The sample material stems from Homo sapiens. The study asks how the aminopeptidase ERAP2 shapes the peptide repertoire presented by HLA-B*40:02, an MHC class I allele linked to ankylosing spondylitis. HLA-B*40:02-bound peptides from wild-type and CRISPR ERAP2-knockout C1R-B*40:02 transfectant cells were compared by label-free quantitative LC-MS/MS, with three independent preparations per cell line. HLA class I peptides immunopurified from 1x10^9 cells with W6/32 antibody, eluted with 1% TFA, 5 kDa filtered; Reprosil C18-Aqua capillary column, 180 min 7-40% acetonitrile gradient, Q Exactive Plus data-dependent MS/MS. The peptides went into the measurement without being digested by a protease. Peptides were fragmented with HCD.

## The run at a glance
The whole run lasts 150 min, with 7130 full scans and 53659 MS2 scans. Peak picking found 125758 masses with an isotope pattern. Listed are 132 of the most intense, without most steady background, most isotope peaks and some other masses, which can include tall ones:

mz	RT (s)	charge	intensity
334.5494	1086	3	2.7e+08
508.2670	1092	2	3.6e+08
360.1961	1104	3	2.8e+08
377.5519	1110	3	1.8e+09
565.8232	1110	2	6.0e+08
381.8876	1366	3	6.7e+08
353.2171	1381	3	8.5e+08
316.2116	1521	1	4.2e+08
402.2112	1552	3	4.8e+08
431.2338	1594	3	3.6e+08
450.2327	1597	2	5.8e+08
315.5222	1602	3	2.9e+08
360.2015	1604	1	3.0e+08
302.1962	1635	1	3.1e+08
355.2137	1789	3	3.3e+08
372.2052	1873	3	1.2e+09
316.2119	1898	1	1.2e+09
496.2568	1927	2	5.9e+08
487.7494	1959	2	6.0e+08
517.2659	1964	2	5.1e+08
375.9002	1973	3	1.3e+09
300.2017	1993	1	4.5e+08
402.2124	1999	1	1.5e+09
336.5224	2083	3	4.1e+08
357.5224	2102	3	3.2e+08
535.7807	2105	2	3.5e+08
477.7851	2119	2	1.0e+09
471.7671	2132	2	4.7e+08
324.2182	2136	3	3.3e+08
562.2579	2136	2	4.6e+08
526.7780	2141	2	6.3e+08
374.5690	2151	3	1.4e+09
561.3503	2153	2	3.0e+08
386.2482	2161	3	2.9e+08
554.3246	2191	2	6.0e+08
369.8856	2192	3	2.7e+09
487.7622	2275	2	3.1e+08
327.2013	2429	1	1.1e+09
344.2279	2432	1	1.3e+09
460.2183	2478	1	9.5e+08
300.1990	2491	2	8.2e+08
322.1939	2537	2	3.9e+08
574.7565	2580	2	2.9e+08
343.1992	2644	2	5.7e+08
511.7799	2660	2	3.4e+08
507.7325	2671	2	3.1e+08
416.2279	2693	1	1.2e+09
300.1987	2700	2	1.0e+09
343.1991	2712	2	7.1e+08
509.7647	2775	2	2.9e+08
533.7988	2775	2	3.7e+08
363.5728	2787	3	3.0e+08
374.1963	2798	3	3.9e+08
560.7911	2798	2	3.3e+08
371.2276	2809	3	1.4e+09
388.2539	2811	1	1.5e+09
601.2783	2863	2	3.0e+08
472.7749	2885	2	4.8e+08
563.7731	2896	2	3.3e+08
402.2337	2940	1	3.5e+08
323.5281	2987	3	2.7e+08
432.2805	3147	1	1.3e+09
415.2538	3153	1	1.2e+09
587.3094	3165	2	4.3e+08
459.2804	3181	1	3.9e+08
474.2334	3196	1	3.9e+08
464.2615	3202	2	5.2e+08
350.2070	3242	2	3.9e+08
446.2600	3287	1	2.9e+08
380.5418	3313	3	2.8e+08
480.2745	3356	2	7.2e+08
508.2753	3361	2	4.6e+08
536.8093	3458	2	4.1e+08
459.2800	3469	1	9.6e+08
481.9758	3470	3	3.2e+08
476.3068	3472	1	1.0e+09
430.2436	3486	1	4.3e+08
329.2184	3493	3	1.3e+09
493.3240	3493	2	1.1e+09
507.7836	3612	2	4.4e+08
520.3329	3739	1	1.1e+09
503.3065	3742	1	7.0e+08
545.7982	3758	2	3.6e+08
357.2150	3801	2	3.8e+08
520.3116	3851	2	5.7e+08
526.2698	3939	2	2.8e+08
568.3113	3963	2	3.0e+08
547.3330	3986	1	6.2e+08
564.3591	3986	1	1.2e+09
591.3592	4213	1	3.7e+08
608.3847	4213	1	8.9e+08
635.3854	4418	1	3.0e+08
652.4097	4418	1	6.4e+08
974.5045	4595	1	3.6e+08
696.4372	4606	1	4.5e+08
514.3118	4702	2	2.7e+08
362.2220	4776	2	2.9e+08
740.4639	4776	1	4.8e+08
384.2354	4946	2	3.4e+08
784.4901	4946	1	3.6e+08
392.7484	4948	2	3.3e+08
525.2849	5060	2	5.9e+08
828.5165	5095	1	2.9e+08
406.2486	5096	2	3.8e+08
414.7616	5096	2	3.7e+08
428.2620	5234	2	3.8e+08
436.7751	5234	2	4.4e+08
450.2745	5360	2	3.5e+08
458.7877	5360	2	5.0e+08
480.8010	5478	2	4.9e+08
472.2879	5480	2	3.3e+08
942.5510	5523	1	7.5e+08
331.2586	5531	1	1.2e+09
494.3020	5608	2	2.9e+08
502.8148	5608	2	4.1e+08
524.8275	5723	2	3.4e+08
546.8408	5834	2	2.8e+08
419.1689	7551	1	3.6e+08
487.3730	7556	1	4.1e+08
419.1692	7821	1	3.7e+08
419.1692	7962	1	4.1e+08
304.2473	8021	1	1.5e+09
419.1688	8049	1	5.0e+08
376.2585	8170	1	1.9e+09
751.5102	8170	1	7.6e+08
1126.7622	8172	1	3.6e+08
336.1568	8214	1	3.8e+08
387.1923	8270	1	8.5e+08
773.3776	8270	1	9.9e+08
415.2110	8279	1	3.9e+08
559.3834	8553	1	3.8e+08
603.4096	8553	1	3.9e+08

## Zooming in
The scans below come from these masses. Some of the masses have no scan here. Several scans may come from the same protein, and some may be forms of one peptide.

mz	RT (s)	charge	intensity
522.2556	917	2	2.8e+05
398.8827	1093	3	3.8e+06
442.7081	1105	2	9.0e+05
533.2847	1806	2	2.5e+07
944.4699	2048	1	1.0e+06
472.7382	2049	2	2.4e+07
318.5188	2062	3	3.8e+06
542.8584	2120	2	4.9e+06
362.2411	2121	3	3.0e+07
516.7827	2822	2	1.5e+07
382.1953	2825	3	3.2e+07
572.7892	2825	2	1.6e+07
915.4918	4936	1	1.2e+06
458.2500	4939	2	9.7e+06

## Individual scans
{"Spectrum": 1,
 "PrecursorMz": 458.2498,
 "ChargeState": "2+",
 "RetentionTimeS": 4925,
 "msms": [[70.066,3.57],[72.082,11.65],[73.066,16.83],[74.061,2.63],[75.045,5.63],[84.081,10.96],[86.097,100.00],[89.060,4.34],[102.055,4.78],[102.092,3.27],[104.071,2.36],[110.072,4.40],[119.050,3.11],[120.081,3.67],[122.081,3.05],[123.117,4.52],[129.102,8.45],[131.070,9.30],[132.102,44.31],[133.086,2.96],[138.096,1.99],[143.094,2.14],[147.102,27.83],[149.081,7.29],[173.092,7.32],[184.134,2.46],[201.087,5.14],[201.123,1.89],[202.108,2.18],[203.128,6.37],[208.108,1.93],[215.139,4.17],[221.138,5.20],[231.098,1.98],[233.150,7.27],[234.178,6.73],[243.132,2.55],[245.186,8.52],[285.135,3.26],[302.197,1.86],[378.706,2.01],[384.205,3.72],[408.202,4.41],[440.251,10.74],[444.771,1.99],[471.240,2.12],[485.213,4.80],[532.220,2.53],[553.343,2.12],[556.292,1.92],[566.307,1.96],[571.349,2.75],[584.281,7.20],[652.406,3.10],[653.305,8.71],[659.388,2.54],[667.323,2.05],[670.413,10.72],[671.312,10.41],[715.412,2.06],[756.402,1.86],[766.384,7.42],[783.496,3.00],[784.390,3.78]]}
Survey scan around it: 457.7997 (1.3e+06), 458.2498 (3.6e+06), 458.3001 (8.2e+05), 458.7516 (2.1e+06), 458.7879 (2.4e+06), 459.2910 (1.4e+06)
Fragment ions: 132.102 -> y1, 245.186 -> y2, 715.412 -> y6, 201.087 -> b2, 485.213 -> b4, 584.281 -> b5, 671.312 -> b6, 784.390 -> b7, 653.305 -> b6-H2O, 766.384 -> b7-H2O, 173.092 -> a2, 756.402 -> a7, 201.123 -> int. SL, 285.135 -> int. FH, 384.205 -> int. FHV, 72.082 -> immonium V, 86.097 -> immonium L/I, 102.055 -> immonium E, 110.072 -> immonium H, 120.081 -> immonium F
Proposed sequence: AEFHVSLL
Certainty: 95%
From: U3 small nucleolar RNA-associated protein 6 homolog (UTP6, Q9NYH9)

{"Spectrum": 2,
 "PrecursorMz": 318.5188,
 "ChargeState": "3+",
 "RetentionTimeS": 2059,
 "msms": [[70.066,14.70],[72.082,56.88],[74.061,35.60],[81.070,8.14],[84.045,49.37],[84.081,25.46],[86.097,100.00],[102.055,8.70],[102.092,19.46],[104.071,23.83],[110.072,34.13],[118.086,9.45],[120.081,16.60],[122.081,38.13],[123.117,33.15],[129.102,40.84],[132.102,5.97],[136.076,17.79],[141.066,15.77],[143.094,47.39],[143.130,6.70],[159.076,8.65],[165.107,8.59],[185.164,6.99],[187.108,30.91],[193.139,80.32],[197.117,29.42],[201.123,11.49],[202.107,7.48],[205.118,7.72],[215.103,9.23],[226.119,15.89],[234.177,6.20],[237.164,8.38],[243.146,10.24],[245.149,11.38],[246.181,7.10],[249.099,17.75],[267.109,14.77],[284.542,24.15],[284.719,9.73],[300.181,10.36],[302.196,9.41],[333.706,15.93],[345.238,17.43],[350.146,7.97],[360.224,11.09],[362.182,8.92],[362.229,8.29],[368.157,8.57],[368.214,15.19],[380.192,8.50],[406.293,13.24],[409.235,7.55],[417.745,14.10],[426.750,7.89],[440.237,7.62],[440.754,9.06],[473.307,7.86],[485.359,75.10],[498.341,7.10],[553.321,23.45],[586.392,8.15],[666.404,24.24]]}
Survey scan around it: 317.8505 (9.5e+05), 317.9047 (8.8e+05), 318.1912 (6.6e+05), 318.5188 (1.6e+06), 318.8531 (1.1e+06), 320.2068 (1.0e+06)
Fragment ions: 118.086 -> y1, 246.181 -> y2, 360.224 -> y3, 473.307 -> y4, 586.392 -> y5, 362.229 -> y6++, 426.750 -> y7++, 368.157 -> b3, 417.745 -> y7-H2O++, 350.146 -> b3-H2O, 74.061 -> a1, 362.182 -> int. EHL-H2O, 380.192 -> int. EHL, 72.082 -> immonium V, 84.045 -> immonium E-H2O, 84.081 -> immonium K-NH3, 86.097 -> immonium L/I, 102.055 -> immonium E, 110.072 -> immonium H
Proposed sequence: TEHLINKV
Certainty: 99%
From: Cullin-3 (CUL3, Q13618)

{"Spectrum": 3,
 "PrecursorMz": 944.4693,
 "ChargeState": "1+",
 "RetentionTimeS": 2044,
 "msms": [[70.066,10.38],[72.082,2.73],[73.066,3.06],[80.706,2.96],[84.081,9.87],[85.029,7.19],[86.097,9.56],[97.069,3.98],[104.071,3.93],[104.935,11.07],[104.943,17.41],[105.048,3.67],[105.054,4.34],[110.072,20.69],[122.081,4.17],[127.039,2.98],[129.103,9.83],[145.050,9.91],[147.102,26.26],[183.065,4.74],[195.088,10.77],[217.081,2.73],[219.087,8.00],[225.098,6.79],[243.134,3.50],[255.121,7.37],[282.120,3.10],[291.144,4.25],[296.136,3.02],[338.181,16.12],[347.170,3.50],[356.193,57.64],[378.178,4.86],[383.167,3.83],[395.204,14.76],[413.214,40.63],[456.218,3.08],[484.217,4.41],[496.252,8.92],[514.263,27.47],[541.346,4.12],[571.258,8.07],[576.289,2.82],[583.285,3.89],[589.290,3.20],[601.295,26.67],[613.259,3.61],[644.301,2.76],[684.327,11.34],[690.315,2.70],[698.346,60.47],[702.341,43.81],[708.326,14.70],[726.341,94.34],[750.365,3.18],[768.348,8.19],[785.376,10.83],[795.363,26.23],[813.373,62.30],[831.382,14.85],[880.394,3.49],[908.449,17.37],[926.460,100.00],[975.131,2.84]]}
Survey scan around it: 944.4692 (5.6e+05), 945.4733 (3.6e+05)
Fragment ions: 356.193 -> y3, 413.214 -> y4, 514.263 -> y5, 601.295 -> y6, 702.341 -> y7, 831.382 -> y8, 243.134 -> b2, 726.341 -> b7, 813.373 -> b8, 338.181 -> y3-H2O, 395.204 -> y4-H2O, 496.252 -> y5-H2O, 583.285 -> y6-H2O, 684.327 -> y7-H2O, 708.326 -> b7-H2O, 795.363 -> b8-H2O, 698.346 -> a7, 785.376 -> a8, 926.460 -> precursor-H2O, 195.088 -> int. GH, 225.098 -> int. HS, 282.120 -> int. GHS, 296.136 -> int. TGH, 383.167 -> int. STGH, 86.097 -> immonium L/I, 110.072 -> immonium H
Proposed sequence: LETSTGHSL
Certainty: 99%
From: Leucine-rich repeat flightless-interacting protein 1 (LRRFIP1, Q32MZ4)

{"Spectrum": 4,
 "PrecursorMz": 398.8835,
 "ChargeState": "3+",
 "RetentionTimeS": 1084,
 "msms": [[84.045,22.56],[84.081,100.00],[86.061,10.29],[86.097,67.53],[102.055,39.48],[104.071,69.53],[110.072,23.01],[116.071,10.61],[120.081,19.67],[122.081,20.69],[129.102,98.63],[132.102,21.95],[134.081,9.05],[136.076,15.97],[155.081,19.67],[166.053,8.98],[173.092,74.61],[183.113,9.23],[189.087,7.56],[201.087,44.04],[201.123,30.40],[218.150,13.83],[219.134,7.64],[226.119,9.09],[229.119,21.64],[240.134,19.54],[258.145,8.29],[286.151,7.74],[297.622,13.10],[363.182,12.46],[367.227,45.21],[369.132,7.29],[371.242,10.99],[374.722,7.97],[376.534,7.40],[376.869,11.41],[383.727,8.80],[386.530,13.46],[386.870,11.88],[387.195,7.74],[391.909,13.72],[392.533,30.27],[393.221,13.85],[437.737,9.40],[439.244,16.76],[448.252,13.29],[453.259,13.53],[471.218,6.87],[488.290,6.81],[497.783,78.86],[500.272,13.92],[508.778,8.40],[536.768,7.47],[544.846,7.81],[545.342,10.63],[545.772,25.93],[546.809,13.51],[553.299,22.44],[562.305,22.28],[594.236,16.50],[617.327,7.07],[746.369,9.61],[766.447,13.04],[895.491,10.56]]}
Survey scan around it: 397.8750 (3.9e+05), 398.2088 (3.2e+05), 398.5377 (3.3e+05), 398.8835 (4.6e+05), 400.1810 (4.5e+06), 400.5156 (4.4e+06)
Fragment ions: 218.150 -> y2, 766.447 -> y6, 383.727 -> y6++, 895.491 -> y7, 448.252 -> y7++, 497.783 -> y8++, 562.305 -> y9++, 201.087 -> b2, 553.299 -> b9++, 201.123 -> y2-NH3, 374.722 -> y6-H2O++, 439.244 -> y7-H2O++, 173.092 -> a2, 84.045 -> immonium E-H2O, 84.081 -> immonium K-NH3, 102.055 -> immonium E, 136.076 -> immonium Y
Proposed sequence: AEVEEKYKKA
Certainty: 99%
From: Leucine-rich repeat flightless-interacting protein 1 (LRRFIP1, Q32MZ4)

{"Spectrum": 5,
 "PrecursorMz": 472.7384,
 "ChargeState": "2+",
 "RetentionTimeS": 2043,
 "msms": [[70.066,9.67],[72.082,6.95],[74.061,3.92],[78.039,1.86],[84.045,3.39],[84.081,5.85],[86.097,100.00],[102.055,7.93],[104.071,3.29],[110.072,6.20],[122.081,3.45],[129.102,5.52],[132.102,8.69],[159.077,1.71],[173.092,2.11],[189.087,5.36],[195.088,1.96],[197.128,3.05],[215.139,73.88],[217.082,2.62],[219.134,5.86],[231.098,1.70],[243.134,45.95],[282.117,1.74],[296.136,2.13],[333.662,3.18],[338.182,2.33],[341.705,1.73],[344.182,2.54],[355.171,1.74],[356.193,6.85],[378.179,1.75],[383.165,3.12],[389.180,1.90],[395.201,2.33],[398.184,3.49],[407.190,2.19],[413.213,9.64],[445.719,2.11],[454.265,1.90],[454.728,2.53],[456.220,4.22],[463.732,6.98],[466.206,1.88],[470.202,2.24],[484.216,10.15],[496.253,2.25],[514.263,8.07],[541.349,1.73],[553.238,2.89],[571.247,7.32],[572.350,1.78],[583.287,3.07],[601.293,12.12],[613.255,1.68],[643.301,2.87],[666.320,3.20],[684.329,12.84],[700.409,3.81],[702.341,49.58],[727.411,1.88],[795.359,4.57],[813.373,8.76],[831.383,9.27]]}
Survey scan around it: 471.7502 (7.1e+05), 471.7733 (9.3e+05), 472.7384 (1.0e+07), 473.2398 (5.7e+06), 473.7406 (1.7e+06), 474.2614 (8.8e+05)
The same neutral mass as scan 3, at another charge and at about the same time. Shared peaks include scan 3's b2, b8, y3, y4, y5, y6, y7 and y8.
Fragment ions: 132.102 -> y1, 219.134 -> y2, 356.193 -> y3, 413.213 -> y4, 514.263 -> y5, 601.293 -> y6, 702.341 -> y7, 831.383 -> y8, 243.134 -> b2, 344.182 -> b3, 813.373 -> b8, 407.190 -> b8++, 338.182 -> y3-H2O, 395.201 -> y4-H2O, 496.253 -> y5-H2O, 583.287 -> y6-H2O, 684.329 -> y7-H2O, 795.359 -> b8-H2O, 398.184 -> b8-H2O++, 215.139 -> a2, 463.732 -> precursor-H2O++, 159.077 -> int. TG, 189.087 -> int. TS, 195.088 -> int. GH, 231.098 -> int. ET, 282.117 -> int. GHS, 296.136 -> int. TGH, 383.165 -> int. STGH, 74.061 -> immonium T, 84.045 -> immonium E-H2O, 86.097 -> immonium L/I, 102.055 -> immonium E, 110.072 -> immonium H
Proposed sequence: LETSTGHSL
Certainty: 99%
From: Leucine-rich repeat flightless-interacting protein 1 (LRRFIP1, Q32MZ4)

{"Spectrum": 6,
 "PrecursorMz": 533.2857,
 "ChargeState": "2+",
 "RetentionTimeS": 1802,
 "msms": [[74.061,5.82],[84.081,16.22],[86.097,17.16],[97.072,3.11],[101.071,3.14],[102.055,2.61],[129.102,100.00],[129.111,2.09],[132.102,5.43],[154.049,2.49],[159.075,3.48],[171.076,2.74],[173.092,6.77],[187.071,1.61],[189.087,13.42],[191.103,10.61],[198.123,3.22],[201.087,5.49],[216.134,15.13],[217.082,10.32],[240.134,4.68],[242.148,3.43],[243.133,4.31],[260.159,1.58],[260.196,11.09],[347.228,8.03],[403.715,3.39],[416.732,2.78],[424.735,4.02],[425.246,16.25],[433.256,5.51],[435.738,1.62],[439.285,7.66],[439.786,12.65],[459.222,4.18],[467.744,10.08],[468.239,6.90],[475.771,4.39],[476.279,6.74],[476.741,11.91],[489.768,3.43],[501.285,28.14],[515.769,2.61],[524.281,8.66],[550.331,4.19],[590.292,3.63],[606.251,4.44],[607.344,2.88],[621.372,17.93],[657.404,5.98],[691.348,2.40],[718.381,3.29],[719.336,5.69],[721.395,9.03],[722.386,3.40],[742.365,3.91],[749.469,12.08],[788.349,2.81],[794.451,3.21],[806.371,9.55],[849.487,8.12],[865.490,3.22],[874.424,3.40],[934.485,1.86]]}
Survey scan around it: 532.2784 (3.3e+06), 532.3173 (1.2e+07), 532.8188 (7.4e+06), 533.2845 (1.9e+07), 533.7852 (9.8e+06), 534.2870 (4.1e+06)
Fragment ions: 132.102 -> y1, 260.196 -> y2, 347.228 -> y3, 607.344 -> y5, 721.395 -> y6, 849.487 -> y7, 425.246 -> y7++, 489.768 -> y8++, 217.082 -> b2, 459.222 -> b4, 606.251 -> b5, 719.336 -> b6, 806.371 -> b7, 934.485 -> b8, 467.744 -> b8++, 416.732 -> y7-NH3++, 788.349 -> b7-H2O, 189.087 -> a2, 691.348 -> a6, 501.285 -> precursor-CH4SO++, 524.281 -> precursor-H2O++, 84.081 -> immonium K-NH3, 86.097 -> immonium L/I, 102.055 -> immonium E
Proposed sequence: SEKNM[Oxidation]ISKL
Certainty: 99%
From: Cullin-3 (CUL3, Q13618)

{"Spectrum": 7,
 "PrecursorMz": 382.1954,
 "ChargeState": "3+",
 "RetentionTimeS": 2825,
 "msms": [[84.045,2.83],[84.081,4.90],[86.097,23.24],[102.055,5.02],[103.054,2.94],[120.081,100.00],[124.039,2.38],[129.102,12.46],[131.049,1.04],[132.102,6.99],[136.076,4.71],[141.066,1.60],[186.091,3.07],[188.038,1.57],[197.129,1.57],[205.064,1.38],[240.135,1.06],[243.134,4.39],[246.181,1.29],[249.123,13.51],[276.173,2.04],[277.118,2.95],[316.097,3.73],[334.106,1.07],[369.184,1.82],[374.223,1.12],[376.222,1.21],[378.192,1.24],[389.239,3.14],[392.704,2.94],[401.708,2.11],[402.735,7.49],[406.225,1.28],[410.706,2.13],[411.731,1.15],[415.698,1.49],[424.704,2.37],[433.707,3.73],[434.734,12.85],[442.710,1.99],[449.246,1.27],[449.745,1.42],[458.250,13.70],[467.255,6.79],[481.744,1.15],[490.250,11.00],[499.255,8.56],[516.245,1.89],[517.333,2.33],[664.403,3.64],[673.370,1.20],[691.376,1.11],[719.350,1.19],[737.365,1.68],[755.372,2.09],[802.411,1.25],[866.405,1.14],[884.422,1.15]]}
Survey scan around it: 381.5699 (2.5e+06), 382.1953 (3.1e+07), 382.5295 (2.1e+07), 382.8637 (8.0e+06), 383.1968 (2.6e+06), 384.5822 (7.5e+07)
Fragment ions: 132.102 -> y1, 389.239 -> y3, 517.333 -> y4, 664.403 -> y5, 406.225 -> y6++, 434.734 -> y7++, 499.255 -> y8++, 277.118 -> b2, 243.134 -> y2-H2O, 374.223 -> y6-CH4SO++, 402.735 -> y7-CH4SO++, 467.255 -> y8-CH4SO++, 490.250 -> y8-H2O++, 249.123 -> a2, 205.064 -> int. GM[Oxidation], 276.173 -> int. FK, 316.097 -> int. EGM[Oxidation]-H2O, 334.106 -> int. EGM[Oxidation], 84.045 -> immonium E-H2O, 84.081 -> immonium K-NH3, 86.097 -> immonium L/I, 102.055 -> immonium E, 120.081 -> immonium F
Proposed sequence: FEGM[Oxidation]FKKEL
Certainty: 99%
From: ER membrane protein complex subunit 3 (EMC3, Q9P0I2)

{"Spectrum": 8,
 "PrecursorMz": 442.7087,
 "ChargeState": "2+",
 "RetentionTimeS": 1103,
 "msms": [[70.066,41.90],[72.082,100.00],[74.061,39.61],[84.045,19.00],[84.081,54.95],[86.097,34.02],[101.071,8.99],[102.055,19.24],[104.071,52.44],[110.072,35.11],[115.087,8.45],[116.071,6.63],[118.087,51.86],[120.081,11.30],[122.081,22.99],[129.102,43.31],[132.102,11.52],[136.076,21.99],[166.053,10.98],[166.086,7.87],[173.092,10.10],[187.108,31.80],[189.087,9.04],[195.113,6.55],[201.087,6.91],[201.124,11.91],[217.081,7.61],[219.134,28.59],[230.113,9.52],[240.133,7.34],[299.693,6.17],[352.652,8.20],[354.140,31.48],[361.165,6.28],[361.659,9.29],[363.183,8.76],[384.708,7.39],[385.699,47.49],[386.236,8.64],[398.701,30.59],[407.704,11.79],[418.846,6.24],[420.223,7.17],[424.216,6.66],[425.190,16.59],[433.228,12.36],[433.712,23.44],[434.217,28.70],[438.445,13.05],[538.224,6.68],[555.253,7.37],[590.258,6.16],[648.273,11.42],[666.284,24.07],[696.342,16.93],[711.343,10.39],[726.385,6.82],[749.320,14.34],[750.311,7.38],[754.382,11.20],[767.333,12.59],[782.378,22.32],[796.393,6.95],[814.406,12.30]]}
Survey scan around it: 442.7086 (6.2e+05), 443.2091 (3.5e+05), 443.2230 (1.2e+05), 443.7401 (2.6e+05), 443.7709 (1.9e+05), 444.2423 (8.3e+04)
Fragment ions: 118.087 -> y1, 219.134 -> y2, 217.081 -> b2, 354.140 -> b3, 538.224 -> b5, 666.284 -> b6, 767.333 -> b7, 201.124 -> y2-H2O, 648.273 -> b6-H2O, 749.320 -> b7-H2O, 750.311 -> b7-NH3, 189.087 -> a2, 70.066 -> immonium P, 72.082 -> immonium V, 74.061 -> immonium T, 84.045 -> immonium E-H2O, 101.071 -> immonium Q, 102.055 -> immonium E, 110.072 -> immonium H
Proposed sequence: SEHPSQTV
Certainty: 99%
From: Leucine-rich repeat flightless-interacting protein 1 (LRRFIP1, Q32MZ4)

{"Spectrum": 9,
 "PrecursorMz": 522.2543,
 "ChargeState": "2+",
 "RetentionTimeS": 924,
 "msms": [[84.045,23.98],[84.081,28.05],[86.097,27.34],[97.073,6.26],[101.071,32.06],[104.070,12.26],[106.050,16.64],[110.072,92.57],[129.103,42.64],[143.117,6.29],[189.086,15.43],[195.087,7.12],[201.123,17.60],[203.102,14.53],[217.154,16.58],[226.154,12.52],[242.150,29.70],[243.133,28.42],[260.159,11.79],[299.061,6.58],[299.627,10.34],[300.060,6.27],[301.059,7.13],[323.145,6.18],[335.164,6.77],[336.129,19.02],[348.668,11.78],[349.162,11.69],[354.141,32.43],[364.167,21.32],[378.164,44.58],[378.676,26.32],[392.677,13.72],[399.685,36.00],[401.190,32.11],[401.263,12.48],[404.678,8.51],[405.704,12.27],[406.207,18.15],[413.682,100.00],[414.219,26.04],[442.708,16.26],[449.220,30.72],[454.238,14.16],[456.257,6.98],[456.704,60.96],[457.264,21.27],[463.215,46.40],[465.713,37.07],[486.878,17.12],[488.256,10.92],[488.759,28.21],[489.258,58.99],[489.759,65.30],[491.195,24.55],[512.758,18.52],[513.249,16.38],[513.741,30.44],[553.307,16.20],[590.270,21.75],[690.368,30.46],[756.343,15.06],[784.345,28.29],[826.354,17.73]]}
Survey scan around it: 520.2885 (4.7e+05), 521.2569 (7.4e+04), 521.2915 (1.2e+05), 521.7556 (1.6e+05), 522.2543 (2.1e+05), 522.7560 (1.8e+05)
Fragment ions: 260.159 -> y2, 454.238 -> y4, 553.307 -> y5, 690.368 -> y6, 414.219 -> y7++, 354.141 -> b3, 491.195 -> b4, 590.270 -> b5, 784.345 -> b7, 392.677 -> b7++, 456.704 -> b8++, 242.150 -> y2-H2O, 243.133 -> y2-NH3, 405.704 -> y7-NH3++, 336.129 -> b3-H2O, 189.086 -> a2, 513.249 -> precursor-H2O++, 513.741 -> precursor-NH3++, 323.145 -> int. GHQ, 84.045 -> immonium E-H2O, 86.097 -> immonium L/I, 101.071 -> immonium Q, 110.072 -> immonium H
Proposed sequence: SEHHVGHQL
Certainty: 99%
From: Putative protein ARB2BP (ARB2BP, A6NC97)

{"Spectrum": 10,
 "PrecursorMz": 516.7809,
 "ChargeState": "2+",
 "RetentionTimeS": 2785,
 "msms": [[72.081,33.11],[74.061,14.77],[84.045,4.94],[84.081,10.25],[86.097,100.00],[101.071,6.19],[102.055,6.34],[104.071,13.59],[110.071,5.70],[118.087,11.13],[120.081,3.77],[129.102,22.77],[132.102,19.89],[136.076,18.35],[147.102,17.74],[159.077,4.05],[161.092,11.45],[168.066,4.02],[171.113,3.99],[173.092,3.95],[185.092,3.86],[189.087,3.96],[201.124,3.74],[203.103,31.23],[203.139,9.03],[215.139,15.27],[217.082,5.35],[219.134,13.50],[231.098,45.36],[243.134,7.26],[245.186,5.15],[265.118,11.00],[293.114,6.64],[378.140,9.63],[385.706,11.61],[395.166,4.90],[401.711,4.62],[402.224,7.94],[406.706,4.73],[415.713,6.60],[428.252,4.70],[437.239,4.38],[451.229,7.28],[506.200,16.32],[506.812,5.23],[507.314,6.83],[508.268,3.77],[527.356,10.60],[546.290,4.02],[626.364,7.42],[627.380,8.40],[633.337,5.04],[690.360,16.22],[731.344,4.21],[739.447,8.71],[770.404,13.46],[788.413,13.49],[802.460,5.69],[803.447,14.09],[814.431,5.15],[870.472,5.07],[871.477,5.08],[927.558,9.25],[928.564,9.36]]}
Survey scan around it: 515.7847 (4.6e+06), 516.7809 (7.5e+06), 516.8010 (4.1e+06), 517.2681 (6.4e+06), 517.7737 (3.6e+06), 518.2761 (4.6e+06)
Fragment ions: 118.087 -> y1, 219.134 -> y2, 802.460 -> y7, 231.098 -> b2, 814.431 -> b7, 201.124 -> y2-H2O, 74.061 -> a1, 203.103 -> a2, 508.268 -> precursor-NH3++, 72.081 -> immonium V, 84.045 -> immonium E-H2O, 84.081 -> immonium K-NH3, 86.097 -> immonium L/I, 102.055 -> immonium E
Proposed sequence: TEIKNIDTV
Certainty: 35%
From: Alpha-protein kinase 1 (ALPK1, Q96QP1), if the peptide is right

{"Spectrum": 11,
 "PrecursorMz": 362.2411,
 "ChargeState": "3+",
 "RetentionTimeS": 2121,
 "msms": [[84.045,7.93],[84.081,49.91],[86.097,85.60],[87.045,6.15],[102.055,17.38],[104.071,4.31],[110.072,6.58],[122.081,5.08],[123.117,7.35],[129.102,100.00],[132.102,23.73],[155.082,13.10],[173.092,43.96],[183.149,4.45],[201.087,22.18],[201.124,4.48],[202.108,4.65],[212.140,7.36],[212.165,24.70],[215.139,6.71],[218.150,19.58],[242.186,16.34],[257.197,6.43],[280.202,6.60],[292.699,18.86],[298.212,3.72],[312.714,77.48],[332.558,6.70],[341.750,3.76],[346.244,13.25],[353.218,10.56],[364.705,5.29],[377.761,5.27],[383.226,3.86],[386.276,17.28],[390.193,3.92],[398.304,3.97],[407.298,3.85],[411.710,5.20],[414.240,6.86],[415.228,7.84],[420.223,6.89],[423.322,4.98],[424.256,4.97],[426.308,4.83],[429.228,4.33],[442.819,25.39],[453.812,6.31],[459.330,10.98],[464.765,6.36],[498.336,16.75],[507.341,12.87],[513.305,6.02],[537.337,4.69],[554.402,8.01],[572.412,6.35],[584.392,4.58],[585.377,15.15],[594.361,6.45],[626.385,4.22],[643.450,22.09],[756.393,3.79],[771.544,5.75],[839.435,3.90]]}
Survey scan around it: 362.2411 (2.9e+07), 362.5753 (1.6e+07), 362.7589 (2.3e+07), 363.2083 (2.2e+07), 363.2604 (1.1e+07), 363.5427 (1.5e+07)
Fragment ions: 218.150 -> y2, 346.244 -> y3, 459.330 -> y4, 572.412 -> y5, 643.450 -> y6, 771.544 -> y7, 386.276 -> y7++, 442.819 -> y8++, 507.341 -> y9++, 201.087 -> b2, 513.305 -> b5, 626.385 -> b6, 498.336 -> b9++, 201.124 -> y2-NH3, 377.761 -> y7-NH3++, 424.256 -> b4-H2O, 173.092 -> a2, 298.212 -> int. AII, 426.308 -> int. IKAI, 84.045 -> immonium E-H2O, 84.081 -> immonium K-NH3, 86.097 -> immonium L/I, 102.055 -> immonium E
Proposed sequence: AEIKAIIKKA
Certainty: 99%
From: U3 small nucleolar RNA-associated protein 6 homolog (UTP6, Q9NYH9)

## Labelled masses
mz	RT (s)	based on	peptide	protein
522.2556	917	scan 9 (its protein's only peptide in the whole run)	SEHHVGHQL	ARB2BP (rests on one peptide)
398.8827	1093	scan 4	AEVEEKYKKA	LRRFIP1
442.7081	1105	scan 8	SEHPSQTV	LRRFIP1
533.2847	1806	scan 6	SEKNM[Oxidation]ISKL	CUL3
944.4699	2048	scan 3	LETSTGHSL	LRRFIP1
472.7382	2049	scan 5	LETSTGHSL	LRRFIP1
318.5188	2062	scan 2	TEHLINKV	CUL3
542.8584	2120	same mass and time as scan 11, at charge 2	AEIKAIIKKA	UTP6
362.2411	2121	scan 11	AEIKAIIKKA	UTP6
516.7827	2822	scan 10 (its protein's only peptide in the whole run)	TEIKNIDTV (only a guess)	ALPK1, if the peptide is right (rests on one peptide)
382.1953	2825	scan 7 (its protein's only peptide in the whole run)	FEGM[Oxidation]FKKEL	EMC3 (rests on one peptide)
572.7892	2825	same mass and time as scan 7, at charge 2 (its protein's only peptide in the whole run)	FEGM[Oxidation]FKKEL	EMC3 (rests on one peptide)
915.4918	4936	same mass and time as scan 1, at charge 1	AEFHVSLL	UTP6
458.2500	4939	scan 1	AEFHVSLL	UTP6

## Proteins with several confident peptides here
- Scans 1 and 11: 2 peptides of U3 small nucleolar RNA-associated protein 6 homolog (UTP6, Q9NYH9). These scans cover residues 28-37 and 236-243 of its 597 residues.
- Scans 2 and 6: 2 peptides of Cullin-3 (CUL3, Q13618). These scans cover residues 82-89 and 450-458 of its 768 residues.
- Scans 3, 4, 5 and 8: 3 peptides of Leucine-rich repeat flightless-interacting protein 1 (LRRFIP1, Q32MZ4). These scans cover residues 165-174, 464-472 and 753-760 of its 808 residues.